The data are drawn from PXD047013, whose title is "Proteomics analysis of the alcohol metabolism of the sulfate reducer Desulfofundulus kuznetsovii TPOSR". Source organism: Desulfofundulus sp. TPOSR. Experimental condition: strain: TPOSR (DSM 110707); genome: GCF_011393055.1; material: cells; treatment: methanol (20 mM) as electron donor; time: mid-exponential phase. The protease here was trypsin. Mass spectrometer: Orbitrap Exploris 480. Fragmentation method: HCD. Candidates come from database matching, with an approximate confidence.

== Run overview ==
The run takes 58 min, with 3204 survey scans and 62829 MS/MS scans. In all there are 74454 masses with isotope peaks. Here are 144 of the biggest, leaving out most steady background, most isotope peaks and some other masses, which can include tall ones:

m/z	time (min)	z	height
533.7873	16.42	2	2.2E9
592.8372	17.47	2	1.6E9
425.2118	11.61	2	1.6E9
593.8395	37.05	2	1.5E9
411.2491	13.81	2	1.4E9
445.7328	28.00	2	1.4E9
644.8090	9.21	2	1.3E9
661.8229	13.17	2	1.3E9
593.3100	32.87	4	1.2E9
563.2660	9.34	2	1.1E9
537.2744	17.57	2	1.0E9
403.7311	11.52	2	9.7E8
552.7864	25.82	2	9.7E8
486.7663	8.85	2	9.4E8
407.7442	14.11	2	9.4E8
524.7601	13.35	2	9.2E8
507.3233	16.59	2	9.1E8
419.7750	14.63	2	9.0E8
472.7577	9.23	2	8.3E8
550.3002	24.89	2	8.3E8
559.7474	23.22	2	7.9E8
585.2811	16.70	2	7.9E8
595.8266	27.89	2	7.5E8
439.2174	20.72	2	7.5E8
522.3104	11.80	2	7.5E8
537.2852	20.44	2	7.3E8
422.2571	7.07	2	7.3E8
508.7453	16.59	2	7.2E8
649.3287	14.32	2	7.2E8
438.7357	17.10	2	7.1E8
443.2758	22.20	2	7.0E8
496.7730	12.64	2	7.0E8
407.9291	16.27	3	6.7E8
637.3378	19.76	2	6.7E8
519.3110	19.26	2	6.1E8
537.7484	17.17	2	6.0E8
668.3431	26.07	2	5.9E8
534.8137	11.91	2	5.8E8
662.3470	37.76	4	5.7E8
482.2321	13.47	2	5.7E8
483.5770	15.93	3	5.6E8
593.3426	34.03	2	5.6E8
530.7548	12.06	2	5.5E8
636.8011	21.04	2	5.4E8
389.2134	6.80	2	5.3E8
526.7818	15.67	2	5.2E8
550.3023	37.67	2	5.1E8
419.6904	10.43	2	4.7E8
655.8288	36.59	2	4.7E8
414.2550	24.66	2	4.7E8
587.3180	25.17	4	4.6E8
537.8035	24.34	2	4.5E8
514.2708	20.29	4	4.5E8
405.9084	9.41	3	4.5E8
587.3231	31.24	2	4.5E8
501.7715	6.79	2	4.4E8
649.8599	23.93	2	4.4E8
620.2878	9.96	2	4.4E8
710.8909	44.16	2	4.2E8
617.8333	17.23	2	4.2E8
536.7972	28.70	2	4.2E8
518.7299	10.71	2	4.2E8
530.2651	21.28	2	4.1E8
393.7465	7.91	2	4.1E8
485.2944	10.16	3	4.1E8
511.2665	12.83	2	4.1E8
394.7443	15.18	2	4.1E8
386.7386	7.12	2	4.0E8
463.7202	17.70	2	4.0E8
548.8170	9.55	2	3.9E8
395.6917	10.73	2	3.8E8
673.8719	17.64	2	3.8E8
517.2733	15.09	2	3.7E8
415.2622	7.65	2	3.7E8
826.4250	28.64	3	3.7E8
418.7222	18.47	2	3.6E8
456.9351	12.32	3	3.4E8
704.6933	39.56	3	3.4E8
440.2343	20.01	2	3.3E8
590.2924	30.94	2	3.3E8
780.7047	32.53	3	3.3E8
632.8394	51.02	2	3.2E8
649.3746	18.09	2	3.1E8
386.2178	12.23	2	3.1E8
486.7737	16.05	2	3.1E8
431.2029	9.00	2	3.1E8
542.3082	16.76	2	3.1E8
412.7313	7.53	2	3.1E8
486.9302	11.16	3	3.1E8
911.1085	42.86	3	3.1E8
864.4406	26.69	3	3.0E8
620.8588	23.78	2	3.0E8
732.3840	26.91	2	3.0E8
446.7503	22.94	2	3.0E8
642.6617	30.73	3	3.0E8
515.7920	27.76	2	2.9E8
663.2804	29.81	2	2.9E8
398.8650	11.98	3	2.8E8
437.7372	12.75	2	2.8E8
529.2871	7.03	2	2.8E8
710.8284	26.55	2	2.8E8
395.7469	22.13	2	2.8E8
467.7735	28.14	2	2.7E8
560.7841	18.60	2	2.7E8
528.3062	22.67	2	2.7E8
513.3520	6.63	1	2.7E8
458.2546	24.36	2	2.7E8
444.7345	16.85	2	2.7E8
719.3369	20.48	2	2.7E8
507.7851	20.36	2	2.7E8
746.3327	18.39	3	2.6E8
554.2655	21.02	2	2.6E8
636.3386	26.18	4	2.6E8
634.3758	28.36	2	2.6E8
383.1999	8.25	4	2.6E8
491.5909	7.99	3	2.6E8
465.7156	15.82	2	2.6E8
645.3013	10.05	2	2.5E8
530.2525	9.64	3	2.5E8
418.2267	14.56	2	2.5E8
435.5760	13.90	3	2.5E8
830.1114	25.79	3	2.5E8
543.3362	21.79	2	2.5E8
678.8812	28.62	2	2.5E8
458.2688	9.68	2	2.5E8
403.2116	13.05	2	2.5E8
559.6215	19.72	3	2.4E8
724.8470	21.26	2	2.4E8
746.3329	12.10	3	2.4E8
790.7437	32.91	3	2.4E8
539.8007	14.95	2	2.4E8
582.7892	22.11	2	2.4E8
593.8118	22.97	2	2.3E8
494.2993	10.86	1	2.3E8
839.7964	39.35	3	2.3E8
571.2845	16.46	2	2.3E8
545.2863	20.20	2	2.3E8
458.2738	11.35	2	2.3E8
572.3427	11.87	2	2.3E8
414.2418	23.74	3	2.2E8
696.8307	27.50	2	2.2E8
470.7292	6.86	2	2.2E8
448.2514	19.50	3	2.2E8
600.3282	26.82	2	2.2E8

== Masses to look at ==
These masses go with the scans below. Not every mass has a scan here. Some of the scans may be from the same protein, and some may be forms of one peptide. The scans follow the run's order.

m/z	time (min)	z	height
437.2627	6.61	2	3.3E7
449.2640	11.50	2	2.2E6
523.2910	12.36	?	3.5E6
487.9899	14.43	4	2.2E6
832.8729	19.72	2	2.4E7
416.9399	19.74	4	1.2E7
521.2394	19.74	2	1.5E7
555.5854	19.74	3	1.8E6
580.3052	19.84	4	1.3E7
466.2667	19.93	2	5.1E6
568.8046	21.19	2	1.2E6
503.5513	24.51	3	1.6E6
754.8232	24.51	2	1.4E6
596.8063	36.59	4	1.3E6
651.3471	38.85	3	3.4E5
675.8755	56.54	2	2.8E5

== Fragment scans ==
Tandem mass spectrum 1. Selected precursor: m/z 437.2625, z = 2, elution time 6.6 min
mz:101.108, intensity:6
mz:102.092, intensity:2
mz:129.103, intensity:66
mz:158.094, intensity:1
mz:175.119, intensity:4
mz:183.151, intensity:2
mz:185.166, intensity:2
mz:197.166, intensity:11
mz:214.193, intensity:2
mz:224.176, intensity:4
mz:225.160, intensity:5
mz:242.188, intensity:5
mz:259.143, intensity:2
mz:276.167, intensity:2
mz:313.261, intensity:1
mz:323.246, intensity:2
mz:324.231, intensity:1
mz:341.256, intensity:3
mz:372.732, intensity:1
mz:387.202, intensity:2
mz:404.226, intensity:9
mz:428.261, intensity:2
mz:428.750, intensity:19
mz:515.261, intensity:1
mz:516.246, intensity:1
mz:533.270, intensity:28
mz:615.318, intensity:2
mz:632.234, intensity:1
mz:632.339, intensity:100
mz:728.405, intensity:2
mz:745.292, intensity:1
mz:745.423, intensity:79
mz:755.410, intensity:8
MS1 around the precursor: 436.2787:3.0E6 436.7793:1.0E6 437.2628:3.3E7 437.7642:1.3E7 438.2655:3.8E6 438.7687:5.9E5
Peak annotations: {"175.119": "y1 +R", "276.167": "y2 +T", "404.226": "y3 +Q", "533.270": "y4 +E", "632.339": "y5 +V", "745.423": "y6 +L", "242.188": "b2 +KL", "341.256": "b3 +V", "158.094": "y1-NH3", "259.143": "y2-NH3", "387.202": "y3-NH3", "515.261": "y4-H2O", "516.246": "y4-NH3", "615.318": "y5-NH3", "224.176": "b2-H2O", "225.160": "b2-NH3", "323.246": "b3-H2O", "324.231": "b3-NH3", "101.108": "a1", "214.193": "a2", "313.261": "a3", "428.261": "p-H2O(2+)", "428.750": "p-NH3(2+)"}
Candidates, best first:
1) KLVEQTR - 99%
From: Succinate dehydrogenase / fumarate reductase flavoprotein subunit (SAMN02745219_03089, A0A1M6L904, Desulfofundulus thermosubterraneus)

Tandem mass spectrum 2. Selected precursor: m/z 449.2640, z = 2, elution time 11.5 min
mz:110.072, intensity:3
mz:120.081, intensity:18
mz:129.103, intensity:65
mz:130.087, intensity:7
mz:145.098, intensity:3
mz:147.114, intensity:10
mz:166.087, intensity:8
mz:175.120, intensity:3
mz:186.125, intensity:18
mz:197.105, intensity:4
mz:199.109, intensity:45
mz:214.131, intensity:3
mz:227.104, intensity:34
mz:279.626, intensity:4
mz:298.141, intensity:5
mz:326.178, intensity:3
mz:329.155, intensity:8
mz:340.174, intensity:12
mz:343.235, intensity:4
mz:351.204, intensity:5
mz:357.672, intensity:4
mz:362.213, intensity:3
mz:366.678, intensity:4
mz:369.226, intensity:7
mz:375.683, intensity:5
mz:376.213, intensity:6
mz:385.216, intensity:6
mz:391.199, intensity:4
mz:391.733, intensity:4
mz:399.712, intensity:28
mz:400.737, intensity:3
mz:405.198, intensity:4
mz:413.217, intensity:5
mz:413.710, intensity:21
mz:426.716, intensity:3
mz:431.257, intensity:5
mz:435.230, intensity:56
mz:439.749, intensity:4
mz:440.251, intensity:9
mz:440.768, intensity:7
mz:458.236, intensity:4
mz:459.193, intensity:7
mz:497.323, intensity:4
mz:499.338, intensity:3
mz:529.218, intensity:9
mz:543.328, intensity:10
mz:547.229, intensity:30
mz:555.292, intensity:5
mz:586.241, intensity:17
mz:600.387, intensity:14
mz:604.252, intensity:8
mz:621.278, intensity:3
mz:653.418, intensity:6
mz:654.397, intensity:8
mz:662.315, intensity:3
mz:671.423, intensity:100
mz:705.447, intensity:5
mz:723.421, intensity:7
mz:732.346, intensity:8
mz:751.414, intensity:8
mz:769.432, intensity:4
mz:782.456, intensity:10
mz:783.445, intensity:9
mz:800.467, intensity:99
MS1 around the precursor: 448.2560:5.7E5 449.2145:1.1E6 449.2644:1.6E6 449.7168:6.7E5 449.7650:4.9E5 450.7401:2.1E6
Peak annotations: {"147.114": "y1 +K", "343.235": "y3 +PV", "499.338": "y4 +R", "600.387": "y5 +T", "671.423": "y6 +A", "800.467": "y7 +E", "400.737": "y7(2+)", "227.104": "b2 +PE", "298.141": "b3 +A", "555.292": "b5 +TR", "751.414": "b7 +PV", "376.213": "b7(2+)", "129.103": "y1-H2O", "130.087": "y1-NH3", "653.418": "y6-H2O", "654.397": "y6-NH3", "782.456": "y7-H2O", "783.445": "y7-NH3", "391.733": "y7-H2O(2+)", "199.109": "a2", "723.421": "a7", "458.236": "EATR internal"}
Candidates, best first:
1) PEATRPVK - 99%
From: Succinate dehydrogenase / fumarate reductase flavoprotein subunit (SAMN02745219_03089, A0A1M6L904, Desulfofundulus thermosubterraneus)

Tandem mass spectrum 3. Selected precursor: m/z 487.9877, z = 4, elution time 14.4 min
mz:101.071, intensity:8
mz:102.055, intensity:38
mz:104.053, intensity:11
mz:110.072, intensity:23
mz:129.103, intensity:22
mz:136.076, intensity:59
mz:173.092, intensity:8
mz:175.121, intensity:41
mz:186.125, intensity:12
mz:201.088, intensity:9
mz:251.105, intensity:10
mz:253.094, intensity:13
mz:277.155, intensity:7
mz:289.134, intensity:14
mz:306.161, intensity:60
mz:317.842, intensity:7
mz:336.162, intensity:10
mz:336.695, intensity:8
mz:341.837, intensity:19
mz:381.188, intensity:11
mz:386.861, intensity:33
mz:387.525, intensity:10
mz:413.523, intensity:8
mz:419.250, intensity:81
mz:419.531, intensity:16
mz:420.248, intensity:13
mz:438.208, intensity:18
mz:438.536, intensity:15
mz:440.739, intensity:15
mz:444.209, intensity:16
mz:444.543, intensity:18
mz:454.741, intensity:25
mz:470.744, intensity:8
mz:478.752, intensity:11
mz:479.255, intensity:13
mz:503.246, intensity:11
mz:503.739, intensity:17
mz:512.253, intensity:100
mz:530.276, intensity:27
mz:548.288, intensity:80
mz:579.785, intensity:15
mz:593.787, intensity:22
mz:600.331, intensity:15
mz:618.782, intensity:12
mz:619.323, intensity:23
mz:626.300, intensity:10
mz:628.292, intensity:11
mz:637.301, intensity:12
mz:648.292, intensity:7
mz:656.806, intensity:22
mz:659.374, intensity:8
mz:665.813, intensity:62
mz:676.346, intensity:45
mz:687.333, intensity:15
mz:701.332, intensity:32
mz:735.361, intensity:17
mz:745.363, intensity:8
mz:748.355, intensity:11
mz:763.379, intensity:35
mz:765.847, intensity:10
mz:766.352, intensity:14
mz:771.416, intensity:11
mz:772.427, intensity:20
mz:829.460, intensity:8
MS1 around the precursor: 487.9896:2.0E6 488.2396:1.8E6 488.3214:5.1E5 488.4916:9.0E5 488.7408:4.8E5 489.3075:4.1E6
Peak annotations: {"175.121": "y1 +R", "306.161": "y2 +M", "419.250": "y3 +I", "548.288": "y4 +E", "619.323": "y5 +A", "676.346": "y6 +G", "763.379": "y7 +S", "277.155": "b4(2+)", "771.416": "b6 +FA", "454.741": "b7(2+) +H", "512.253": "b8(2+) +D", "341.837": "b8(3+)", "593.787": "b9(2+) +Y", "637.301": "b10(2+) +S", "665.813": "b11(2+) +G", "444.209": "b11(3+)", "701.332": "b12(2+) +A", "765.847": "b13(2+) +E", "289.134": "y2-NH3", "530.276": "y4-H2O", "745.363": "y7-H2O", "503.246": "b8-H2O(2+)", "503.739": "b8-NH3(2+)", "628.292": "b10-H2O(2+)", "656.806": "b11-H2O(2+)", "173.092": "AE-CO internal", "201.088": "AE internal", "251.105": "YS internal", "253.094": "HD internal", "102.055": "E immonium", "104.053": "M immonium", "110.072": "H immonium", "136.076": "Y immonium", "444.543": "b11(3+)+i", "766.352": "b13(2+)+i"}
Candidates, best first:
1) KRMHFAHDYSGAEIMR - 99%
From: Succinate dehydrogenase / fumarate reductase flavoprotein subunit (SAMN02745219_03089, A0A1M6L904, Desulfofundulus thermosubterraneus)

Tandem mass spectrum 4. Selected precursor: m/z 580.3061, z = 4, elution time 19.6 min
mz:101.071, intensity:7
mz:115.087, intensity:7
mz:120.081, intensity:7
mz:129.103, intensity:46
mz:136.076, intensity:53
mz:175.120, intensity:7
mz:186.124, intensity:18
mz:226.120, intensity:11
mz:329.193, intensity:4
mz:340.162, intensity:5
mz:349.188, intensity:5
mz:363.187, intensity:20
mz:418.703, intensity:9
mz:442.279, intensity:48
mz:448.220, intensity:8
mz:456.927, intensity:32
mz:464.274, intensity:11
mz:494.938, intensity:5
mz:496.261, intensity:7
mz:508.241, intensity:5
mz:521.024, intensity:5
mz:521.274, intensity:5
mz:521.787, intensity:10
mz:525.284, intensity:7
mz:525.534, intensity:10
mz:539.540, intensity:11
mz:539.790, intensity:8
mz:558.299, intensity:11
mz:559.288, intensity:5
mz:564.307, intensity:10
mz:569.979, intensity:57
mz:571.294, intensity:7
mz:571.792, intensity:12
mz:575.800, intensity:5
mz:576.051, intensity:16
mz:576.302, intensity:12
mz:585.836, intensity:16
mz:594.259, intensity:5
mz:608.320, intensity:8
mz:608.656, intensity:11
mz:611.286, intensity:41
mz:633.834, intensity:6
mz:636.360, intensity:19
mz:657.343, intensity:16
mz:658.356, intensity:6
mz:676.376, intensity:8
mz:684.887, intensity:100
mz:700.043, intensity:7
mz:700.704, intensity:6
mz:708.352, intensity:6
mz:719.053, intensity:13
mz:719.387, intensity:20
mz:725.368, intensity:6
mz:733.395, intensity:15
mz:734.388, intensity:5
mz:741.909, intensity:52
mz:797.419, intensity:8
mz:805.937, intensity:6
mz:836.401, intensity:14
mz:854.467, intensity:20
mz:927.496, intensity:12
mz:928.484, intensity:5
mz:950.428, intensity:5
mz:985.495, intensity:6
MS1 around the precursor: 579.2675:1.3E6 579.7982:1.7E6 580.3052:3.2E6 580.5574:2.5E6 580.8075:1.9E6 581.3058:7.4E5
Peak annotations: {"175.120": "y1 +R", "329.193": "y3 +GP", "442.279": "y4 +I", "658.356": "y6 +TD", "464.274": "y8(2+) +RI", "521.787": "y9(2+) +D", "585.836": "y10(2+) +K", "636.360": "y11(2+) +T", "684.887": "y12(2+) +P", "456.927": "y12(3+)", "741.909": "y13(2+) +N", "494.938": "y13(3+)", "805.937": "y14(2+) +Q", "854.467": "y15(2+) +P", "569.979": "y15(3+)", "608.320": "y16(3+) +D", "496.261": "b4", "611.286": "b5 +D", "836.401": "b7 +PQ", "418.703": "b7(2+)", "676.376": "y12-NH3(2+)", "733.395": "y13-NH3(2+)", "797.419": "y14-NH3(2+)", "594.259": "b5-NH3", "575.800": "p-H2O(4+)", "576.051": "p-NH3(4+)", "186.124": "GK internal", "226.120": "PQ internal", "340.162": "PQN internal", "349.188": "GKY internal", "101.071": "Q immonium", "120.081": "F immonium", "136.076": "Y immonium", "576.302": "p-NH3(4+)+i", "608.656": "y16(3+)+i"}
Candidates, best first:
1) FGKYDPQNPTKDRITDIGPR - 99%
From: Dissimilatory sulfite reductase beta subunit (SAMN02745219_00873, A0A1M6DA33, Desulfofundulus thermosubterraneus)

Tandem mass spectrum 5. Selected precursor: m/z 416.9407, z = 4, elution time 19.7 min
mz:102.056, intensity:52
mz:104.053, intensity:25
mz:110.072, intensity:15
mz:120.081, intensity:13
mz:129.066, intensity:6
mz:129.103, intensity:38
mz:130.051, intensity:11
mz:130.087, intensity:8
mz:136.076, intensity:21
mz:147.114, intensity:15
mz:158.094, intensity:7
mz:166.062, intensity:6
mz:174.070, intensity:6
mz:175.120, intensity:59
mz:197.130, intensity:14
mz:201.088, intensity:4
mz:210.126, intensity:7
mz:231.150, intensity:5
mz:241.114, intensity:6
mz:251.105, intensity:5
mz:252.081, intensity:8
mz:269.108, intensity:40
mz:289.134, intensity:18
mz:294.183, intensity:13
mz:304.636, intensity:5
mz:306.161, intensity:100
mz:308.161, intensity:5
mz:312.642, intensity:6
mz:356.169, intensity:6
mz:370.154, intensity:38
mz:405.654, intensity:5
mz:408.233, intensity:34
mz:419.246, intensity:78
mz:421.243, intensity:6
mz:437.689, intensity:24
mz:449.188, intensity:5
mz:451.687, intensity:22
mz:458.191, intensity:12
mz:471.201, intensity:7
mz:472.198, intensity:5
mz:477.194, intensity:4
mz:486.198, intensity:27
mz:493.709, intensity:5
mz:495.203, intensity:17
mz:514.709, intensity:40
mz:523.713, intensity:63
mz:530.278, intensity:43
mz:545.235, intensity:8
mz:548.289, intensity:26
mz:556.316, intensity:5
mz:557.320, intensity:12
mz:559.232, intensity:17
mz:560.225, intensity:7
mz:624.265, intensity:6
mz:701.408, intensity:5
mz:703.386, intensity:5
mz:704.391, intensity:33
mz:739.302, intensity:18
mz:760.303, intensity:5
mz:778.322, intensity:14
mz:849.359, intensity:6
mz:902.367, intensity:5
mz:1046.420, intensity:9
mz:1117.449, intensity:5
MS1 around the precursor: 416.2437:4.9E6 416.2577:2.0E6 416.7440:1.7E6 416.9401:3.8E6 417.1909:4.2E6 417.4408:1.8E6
Against scan 3, this peptide measures about 284.19 Da lighter. Shared peaks include that scan's y1, y2, y3 and y4. Shifted by that mass, divided by the ion's charge: that scan's b7(2+) to 312.642 (b5(2+) here), b8(2+) to 370.154 (b6(2+) here), b9(2+) to 451.687 (b7(2+) here), b10(2+) to 495.203 (b8(2+) here), b11(2+) to 523.713 (b9(2+) here).
Peak annotations: {"175.120": "y1 +R", "306.161": "y2 +M", "419.246": "y3 +I", "210.126": "y3(2+)", "548.289": "y4 +E", "269.108": "b2 +MH", "312.642": "b5(2+) +FAH", "739.302": "b6 +D", "370.154": "b6(2+)", "902.367": "b7 +Y", "451.687": "b7(2+)", "495.203": "b8(2+) +S", "1046.420": "b9 +G", "523.713": "b9(2+)", "1117.449": "b10 +A", "559.232": "b10(2+)", "158.094": "y1-NH3", "289.134": "y2-NH3", "530.278": "y4-H2O", "486.198": "b8-H2O(2+)", "514.709": "b9-H2O(2+)", "241.114": "a2", "129.066": "GA internal", "201.088": "AE internal", "251.105": "YS internal", "471.201": "FAHD internal", "102.056": "E immonium", "104.053": "M immonium", "110.072": "H immonium", "120.081": "F immonium", "136.076": "Y immonium"}
Candidates, best first:
1) MHFAHDYSGAEIMR - 99%
From: Succinate dehydrogenase / fumarate reductase flavoprotein subunit (SAMN02745219_03089, A0A1M6L904, Desulfofundulus thermosubterraneus)

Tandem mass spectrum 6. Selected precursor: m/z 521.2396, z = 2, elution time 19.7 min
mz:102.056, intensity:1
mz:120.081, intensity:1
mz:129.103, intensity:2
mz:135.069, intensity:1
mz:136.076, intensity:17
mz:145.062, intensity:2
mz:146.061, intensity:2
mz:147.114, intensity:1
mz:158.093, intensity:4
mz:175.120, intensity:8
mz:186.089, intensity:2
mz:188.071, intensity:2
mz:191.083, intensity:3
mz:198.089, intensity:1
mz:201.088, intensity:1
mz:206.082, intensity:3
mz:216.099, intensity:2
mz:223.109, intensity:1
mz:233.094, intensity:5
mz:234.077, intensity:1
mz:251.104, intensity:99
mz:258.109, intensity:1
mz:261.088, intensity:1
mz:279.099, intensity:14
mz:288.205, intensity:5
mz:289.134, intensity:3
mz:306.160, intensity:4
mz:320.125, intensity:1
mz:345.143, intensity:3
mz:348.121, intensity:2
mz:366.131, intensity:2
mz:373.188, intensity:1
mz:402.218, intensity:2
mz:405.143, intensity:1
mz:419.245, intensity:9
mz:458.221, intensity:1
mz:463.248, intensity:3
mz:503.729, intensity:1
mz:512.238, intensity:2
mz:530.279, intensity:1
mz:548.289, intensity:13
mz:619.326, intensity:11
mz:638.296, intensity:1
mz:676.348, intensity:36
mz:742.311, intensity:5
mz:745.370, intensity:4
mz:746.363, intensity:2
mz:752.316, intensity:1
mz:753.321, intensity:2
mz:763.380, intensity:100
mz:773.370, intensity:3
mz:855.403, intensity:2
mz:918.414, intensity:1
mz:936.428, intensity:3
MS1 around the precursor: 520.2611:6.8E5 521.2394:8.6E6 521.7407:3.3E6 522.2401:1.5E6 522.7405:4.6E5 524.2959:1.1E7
Against scan 5, the neutral mass is about 623.27 Da lighter. The two peak together, so the shorter may have broken off the longer in the ion source. Shared peaks include that scan's y1, y2, y3 and y4. Shifted by that mass: that scan's b7 to 279.099 (b2 here).
Peak annotations: {"175.120": "y1 +R", "306.160": "y2 +M", "419.245": "y3 +I", "548.289": "y4 +E", "619.326": "y5 +A", "676.348": "y6 +G", "763.380": "y7 +S", "279.099": "b2 +DY", "366.131": "b3 +S", "158.093": "y1-NH3", "289.134": "y2-NH3", "402.218": "y3-NH3", "530.279": "y4-H2O", "745.370": "y7-H2O", "373.188": "y7-H2O(2+)", "261.088": "b2-H2O", "348.121": "b3-H2O", "405.143": "b4-H2O", "251.104": "a2", "512.238": "p-H2O(2+)", "145.062": "SG internal", "198.089": "SGA-H2O internal", "201.088": "AE internal", "216.099": "SGA internal", "258.109": "GAE internal", "345.143": "SGAE internal", "102.056": "E immonium", "136.076": "Y immonium"}
Candidates, best first:
1) DYSGAEIMR - 99%
From: Succinate dehydrogenase / fumarate reductase flavoprotein subunit (SAMN02745219_03089, A0A1M6L904, Desulfofundulus thermosubterraneus)

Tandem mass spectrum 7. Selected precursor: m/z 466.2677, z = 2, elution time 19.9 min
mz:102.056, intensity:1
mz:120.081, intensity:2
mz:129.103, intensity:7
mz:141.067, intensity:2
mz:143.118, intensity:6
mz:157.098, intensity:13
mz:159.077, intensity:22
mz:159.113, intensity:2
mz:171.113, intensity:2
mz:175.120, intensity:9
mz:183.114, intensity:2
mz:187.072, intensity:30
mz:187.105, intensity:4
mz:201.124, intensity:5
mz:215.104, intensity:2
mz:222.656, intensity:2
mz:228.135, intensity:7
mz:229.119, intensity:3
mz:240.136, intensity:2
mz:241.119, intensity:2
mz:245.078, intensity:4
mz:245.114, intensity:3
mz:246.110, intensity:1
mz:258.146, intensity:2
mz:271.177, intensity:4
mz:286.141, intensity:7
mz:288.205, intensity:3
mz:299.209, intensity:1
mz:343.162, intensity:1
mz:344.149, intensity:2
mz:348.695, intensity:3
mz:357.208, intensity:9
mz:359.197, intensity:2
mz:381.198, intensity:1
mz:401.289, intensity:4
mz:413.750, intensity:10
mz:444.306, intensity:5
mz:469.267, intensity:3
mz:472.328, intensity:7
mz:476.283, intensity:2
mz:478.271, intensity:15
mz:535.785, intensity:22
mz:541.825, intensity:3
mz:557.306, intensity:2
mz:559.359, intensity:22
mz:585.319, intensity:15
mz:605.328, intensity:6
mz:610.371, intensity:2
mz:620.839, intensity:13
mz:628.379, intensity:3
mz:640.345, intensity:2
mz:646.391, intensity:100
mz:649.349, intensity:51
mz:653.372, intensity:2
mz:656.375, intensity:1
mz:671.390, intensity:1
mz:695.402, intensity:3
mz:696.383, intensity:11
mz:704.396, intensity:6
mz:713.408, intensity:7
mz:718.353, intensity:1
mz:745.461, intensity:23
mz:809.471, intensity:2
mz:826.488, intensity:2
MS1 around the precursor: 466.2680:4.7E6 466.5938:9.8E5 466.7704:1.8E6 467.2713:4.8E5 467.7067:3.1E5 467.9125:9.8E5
Peak annotations: {"175.120": "y1 +R", "288.205": "y2 +I", "401.289": "y3 +I", "472.328": "y4 +A", "559.359": "y5 +S", "646.391": "y6 +S", "745.461": "y7 +V", "187.072": "b2 +DA", "286.141": "b3 +V", "271.177": "y2-NH3", "628.379": "y6-H2O", "159.077": "a2", "258.146": "a3", "143.118": "AV-CO internal", "171.113": "AV internal", "246.110": "SSA internal", "359.197": "SSAI internal"}
Candidates, best first:
1) DAVSSAIIR - 99%
From: Succinate dehydrogenase / fumarate reductase flavoprotein subunit (SAMN02745219_03089, A0A1M6L904, Desulfofundulus thermosubterraneus)
Probable co-eluting peptide: VGAVDELPGDRLR [z=3] - b2 157.098, b3 228.135, y3 444.306, y6 713.408, y7 826.488

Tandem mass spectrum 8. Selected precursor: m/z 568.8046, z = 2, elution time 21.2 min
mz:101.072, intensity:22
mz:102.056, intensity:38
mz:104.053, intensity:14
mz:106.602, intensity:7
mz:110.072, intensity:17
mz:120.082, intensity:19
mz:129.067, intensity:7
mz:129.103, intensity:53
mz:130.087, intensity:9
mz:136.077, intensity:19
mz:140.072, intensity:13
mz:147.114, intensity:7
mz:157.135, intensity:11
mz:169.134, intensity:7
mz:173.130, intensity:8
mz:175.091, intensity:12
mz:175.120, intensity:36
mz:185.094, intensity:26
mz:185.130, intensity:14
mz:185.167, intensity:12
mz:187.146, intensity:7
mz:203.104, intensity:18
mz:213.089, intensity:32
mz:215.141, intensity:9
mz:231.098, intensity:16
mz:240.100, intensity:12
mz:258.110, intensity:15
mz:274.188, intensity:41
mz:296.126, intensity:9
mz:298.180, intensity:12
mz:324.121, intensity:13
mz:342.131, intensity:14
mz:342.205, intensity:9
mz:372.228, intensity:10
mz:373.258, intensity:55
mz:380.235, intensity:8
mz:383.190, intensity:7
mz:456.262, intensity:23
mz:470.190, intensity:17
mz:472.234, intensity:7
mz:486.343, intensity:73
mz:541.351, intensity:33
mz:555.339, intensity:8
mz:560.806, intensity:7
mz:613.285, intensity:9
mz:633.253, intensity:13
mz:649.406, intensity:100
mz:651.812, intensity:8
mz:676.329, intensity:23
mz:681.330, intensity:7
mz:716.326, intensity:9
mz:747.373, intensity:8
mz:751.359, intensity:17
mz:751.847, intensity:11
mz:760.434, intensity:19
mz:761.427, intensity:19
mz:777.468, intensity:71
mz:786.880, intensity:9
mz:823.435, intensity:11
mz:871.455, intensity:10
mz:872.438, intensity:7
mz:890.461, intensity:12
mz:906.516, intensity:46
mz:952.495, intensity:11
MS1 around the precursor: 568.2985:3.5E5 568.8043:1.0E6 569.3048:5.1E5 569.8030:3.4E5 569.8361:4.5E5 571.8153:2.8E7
Peak annotations: {"175.120": "y1 +R", "274.188": "y2 +V", "373.258": "y3 +V", "486.343": "y4 +L", "649.406": "y5 +Y", "777.468": "y6 +Q", "906.516": "y7 +E", "231.098": "b2 +ET", "760.434": "y6-NH3", "213.089": "b2-H2O", "342.131": "b3-H2O", "470.190": "b4-H2O", "633.253": "b5-H2O", "102.056": "a1", "203.104": "a2", "240.100": "EQ-H2O internal", "258.110": "EQ internal", "101.072": "Q immonium", "136.077": "Y immonium"}
Candidates, best first:
1) ETEQYLVVR - 99%
From: Succinate dehydrogenase / fumarate reductase flavoprotein subunit (SAMN02745219_03089, A0A1M6L904, Desulfofundulus thermosubterraneus)

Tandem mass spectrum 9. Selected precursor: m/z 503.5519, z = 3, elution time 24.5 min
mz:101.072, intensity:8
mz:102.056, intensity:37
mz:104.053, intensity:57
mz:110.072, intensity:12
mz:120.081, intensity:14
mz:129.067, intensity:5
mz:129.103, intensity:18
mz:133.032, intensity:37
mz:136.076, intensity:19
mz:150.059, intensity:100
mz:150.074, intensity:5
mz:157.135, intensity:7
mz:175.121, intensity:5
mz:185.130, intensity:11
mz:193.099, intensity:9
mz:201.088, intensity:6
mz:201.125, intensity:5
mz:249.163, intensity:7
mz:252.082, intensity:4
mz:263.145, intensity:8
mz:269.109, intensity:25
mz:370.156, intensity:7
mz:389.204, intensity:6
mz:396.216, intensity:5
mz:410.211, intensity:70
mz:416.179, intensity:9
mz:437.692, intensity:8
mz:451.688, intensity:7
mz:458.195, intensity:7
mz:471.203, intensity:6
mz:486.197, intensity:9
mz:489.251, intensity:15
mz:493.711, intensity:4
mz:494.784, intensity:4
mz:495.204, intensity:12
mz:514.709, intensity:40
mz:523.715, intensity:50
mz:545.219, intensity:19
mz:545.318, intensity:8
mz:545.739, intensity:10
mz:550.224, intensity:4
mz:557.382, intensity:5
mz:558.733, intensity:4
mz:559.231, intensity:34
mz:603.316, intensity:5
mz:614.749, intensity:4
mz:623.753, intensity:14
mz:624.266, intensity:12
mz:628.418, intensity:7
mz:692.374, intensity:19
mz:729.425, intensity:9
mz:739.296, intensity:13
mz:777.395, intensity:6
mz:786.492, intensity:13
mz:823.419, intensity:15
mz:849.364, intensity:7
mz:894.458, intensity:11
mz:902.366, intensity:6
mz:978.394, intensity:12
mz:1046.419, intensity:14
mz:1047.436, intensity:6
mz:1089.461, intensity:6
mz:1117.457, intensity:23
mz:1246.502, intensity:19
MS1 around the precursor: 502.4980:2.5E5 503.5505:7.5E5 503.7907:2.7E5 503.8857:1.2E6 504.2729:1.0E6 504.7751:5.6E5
Against scan 5, the neutral mass is about 156.10 Da lighter. The peaks in common include that scan's b6(2+), b7, b7(2+), b8(2+), b9, b9(2+), b10 and b10(2+). Moved by the same mass: that scan's y2 to 150.059 (y1 here), y3 to 263.145 (y2 here).
Peak annotations: {"150.059": "y1 +M", "263.145": "y2 +I", "269.109": "b2 +MH", "416.179": "b3 +F", "739.296": "b6 +AHD", "370.156": "b6(2+)", "902.366": "b7 +Y", "451.688": "b7(2+)", "495.204": "b8(2+) +S", "1046.419": "b9 +G", "523.715": "b9(2+)", "1117.457": "b10 +A", "559.231": "b10(2+)", "1246.502": "b11 +E", "623.753": "b11(2+)", "486.197": "b8-H2O(2+)", "514.709": "b9-H2O(2+)", "550.224": "b10-H2O(2+)", "614.749": "b11-H2O(2+)", "1089.461": "a10", "101.072": "GA-CO internal", "129.067": "GA internal", "201.088": "AE internal", "471.203": "FAHD internal", "102.056": "E immonium", "104.053": "M immonium", "110.072": "H immonium", "120.081": "F immonium", "136.076": "Y immonium"}
Candidates, best first:
1) MHFAHDYSGAEIM - 99%
From: Succinate dehydrogenase / fumarate reductase flavoprotein subunit (SAMN02745219_03089, A0A1M6L904, Desulfofundulus thermosubterraneus)

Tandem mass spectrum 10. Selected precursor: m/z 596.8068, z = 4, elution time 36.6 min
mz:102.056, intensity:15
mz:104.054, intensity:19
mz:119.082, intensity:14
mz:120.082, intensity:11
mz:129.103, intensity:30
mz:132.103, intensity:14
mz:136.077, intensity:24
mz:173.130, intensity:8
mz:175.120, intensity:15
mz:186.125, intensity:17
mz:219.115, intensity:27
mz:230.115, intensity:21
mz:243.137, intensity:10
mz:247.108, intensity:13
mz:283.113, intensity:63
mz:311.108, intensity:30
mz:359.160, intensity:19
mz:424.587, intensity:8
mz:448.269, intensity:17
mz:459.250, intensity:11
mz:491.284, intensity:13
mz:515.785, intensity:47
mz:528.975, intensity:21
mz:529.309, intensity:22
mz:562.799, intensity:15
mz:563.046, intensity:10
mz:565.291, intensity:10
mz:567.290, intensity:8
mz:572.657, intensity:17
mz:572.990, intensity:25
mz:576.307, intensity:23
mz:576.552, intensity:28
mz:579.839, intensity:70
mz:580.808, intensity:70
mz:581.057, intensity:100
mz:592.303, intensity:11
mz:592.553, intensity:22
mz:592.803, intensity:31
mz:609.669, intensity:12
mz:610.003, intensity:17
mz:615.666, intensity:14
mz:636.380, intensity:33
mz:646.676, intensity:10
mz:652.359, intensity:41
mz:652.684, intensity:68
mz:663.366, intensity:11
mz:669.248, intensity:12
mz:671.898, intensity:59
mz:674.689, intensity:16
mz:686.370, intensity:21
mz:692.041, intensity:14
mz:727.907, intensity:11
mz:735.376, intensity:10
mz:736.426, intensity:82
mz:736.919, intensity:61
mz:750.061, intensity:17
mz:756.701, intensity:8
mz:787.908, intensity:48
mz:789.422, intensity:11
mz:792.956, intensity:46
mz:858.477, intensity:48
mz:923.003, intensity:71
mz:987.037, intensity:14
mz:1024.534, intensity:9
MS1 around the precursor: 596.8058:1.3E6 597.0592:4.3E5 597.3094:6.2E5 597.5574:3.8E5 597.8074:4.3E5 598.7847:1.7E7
Peak annotations: {"175.120": "y1 +R", "459.250": "y7(2+)", "515.785": "y8(2+) +L", "579.839": "y9(2+) +K", "636.380": "y10(2+) +I", "424.587": "y10(3+)", "671.898": "y11(2+) +A", "448.269": "y11(3+)", "736.426": "y12(2+) +E", "491.284": "y12(3+)", "792.956": "y13(2+) +L", "528.975": "y13(3+)", "858.477": "y14(2+) +M", "572.657": "y14(3+)", "923.003": "y15(2+) +E", "615.666": "y15(3+)", "987.037": "y16(2+) +Q", "692.041": "y17(3+) +T", "311.108": "b2 +M(ox)Y", "669.248": "b5 +TQE", "727.907": "y12-NH3(2+)", "247.108": "b2-CH4SO", "283.113": "a2", "580.808": "p-CH4SO(4+)", "592.303": "p-H2O(4+)", "592.553": "p-NH3(4+)", "230.115": "TQ internal", "243.137": "LE internal", "359.160": "TQE internal", "102.056": "E immonium", "104.054": "M immonium", "136.077": "Y immonium", "529.309": "y13(3+)+i", "572.990": "y14(3+)+i", "581.057": "p-CH4SO(4+)+i", "592.803": "p-NH3(4+)+i"}
Candidates, best first:
1) M(ox)YTQEMLEAIKLVEQTRER - 99%
From: Succinate dehydrogenase / fumarate reductase flavoprotein subunit (SAMN02745219_03089, A0A1M6L904, Desulfofundulus thermosubterraneus)

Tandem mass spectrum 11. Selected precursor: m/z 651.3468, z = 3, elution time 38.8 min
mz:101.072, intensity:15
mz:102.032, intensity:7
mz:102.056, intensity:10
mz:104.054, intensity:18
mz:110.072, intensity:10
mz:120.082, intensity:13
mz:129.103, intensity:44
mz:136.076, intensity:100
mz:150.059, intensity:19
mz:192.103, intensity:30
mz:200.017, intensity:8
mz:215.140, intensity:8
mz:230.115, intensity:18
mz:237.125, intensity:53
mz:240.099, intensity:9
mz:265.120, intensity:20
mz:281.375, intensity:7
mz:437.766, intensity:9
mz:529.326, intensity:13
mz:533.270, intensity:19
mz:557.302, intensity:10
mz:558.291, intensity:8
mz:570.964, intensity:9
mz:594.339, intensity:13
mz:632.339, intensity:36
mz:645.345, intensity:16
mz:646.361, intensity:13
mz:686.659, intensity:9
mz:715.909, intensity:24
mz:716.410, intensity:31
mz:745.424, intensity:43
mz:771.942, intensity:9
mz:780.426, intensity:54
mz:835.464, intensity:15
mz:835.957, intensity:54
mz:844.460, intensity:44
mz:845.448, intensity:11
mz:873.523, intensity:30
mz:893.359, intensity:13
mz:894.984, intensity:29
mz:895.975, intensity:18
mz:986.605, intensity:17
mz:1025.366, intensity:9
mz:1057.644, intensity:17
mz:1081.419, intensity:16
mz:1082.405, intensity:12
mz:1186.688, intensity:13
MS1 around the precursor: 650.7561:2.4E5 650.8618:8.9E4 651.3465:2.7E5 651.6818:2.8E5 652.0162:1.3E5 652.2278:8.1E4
Against scan 1, this peptide measures about 1078.51 Da heavier. Shared peaks include scan 1's y4, y5 and y6.
Peak annotations: {"533.270": "y4", "632.339": "y5 +V", "745.424": "y6 +L", "873.523": "y7 +K", "986.605": "y8 +I", "1057.644": "y9 +A", "529.326": "y9(2+)", "1186.688": "y10 +E", "715.909": "y12(2+) +ML", "780.426": "y13(2+) +E", "844.460": "y14(2+) +Q", "894.984": "y15(2+) +T", "265.120": "b2 +YT", "237.125": "a2", "645.345": "p-H2O(3+)", "230.115": "TQ internal", "101.072": "Q immonium", "102.056": "E immonium", "104.054": "M immonium", "136.076": "Y immonium", "716.410": "y12(2+)+i"}
Candidates, best first:
1) YTQEMLEAIKLVEQTR - 99%
From: Succinate dehydrogenase / fumarate reductase flavoprotein subunit (SAMN02745219_03089, A0A1M6L904, Desulfofundulus thermosubterraneus)

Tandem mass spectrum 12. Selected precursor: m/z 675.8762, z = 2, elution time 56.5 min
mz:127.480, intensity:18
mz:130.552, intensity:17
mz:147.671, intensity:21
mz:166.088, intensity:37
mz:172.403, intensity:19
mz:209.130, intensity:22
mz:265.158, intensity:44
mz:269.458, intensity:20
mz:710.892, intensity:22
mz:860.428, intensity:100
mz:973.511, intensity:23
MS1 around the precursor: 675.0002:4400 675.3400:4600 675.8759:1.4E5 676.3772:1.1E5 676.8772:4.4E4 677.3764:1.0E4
Peak annotations: {"166.088": "y1 +F", "265.158": "y2 +V", "860.428": "b8", "973.511": "b9 +I"}
Candidates, best first:
1) LM(ox)GNSLLDIIVF - 80%
From: Succinate dehydrogenase / fumarate reductase flavoprotein subunit (SAMN02745219_03089, A0A1M6L904, Desulfofundulus thermosubterraneus), if the peptide is right

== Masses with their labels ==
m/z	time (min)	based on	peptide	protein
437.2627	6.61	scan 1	KLVEQTR	Succinate dehydrogenase / fumarate reductase flavoprotein subunit (A0A1M6L904)
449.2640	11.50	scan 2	PEATRPVK	Succinate dehydrogenase / fumarate reductase flavoprotein subunit (A0A1M6L904)
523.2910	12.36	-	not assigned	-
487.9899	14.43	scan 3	KRMHFAHDYSGAEIMR	Succinate dehydrogenase / fumarate reductase flavoprotein subunit (A0A1M6L904)
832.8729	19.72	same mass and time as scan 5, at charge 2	MHFAHDYSGAEIMR	Succinate dehydrogenase / fumarate reductase flavoprotein subunit (A0A1M6L904)
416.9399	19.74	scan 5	MHFAHDYSGAEIMR	Succinate dehydrogenase / fumarate reductase flavoprotein subunit (A0A1M6L904)
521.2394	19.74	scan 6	DYSGAEIMR	Succinate dehydrogenase / fumarate reductase flavoprotein subunit (A0A1M6L904)
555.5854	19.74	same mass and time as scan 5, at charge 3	MHFAHDYSGAEIMR	Succinate dehydrogenase / fumarate reductase flavoprotein subunit (A0A1M6L904)
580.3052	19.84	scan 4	FGKYDPQNPTKDRITDIGPR	Dissimilatory sulfite reductase beta subunit (A0A1M6DA33)
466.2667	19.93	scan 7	DAVSSAIIR	Succinate dehydrogenase / fumarate reductase flavoprotein subunit (A0A1M6L904)
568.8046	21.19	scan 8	ETEQYLVVR	Succinate dehydrogenase / fumarate reductase flavoprotein subunit (A0A1M6L904)
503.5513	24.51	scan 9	MHFAHDYSGAEIM	Succinate dehydrogenase / fumarate reductase flavoprotein subunit (A0A1M6L904)
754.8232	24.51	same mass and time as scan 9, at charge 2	MHFAHDYSGAEIM	Succinate dehydrogenase / fumarate reductase flavoprotein subunit (A0A1M6L904)
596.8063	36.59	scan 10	M(ox)YTQEMLEAIKLVEQTRER	Succinate dehydrogenase / fumarate reductase flavoprotein subunit (A0A1M6L904)
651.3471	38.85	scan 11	YTQEMLEAIKLVEQTR	Succinate dehydrogenase / fumarate reductase flavoprotein subunit (A0A1M6L904)
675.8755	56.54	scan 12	LM(ox)GNSLLDIIVF (uncertain)	Succinate dehydrogenase / fumarate reductase flavoprotein subunit (A0A1M6L904), if the peptide is right

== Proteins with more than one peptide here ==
- Scans 1, 2, 3, 5, 6, 7, 8, 9, 10 and 11: 10 peptides of Succinate dehydrogenase / fumarate reductase flavoprotein subunit (SAMN02745219_03089, A0A1M6L904, Desulfofundulus thermosubterraneus). These scans cover residues 1-19, 46-53, 205-220, 259-267 and 360-368 of its 533 residues. Scan 12 may belong here too.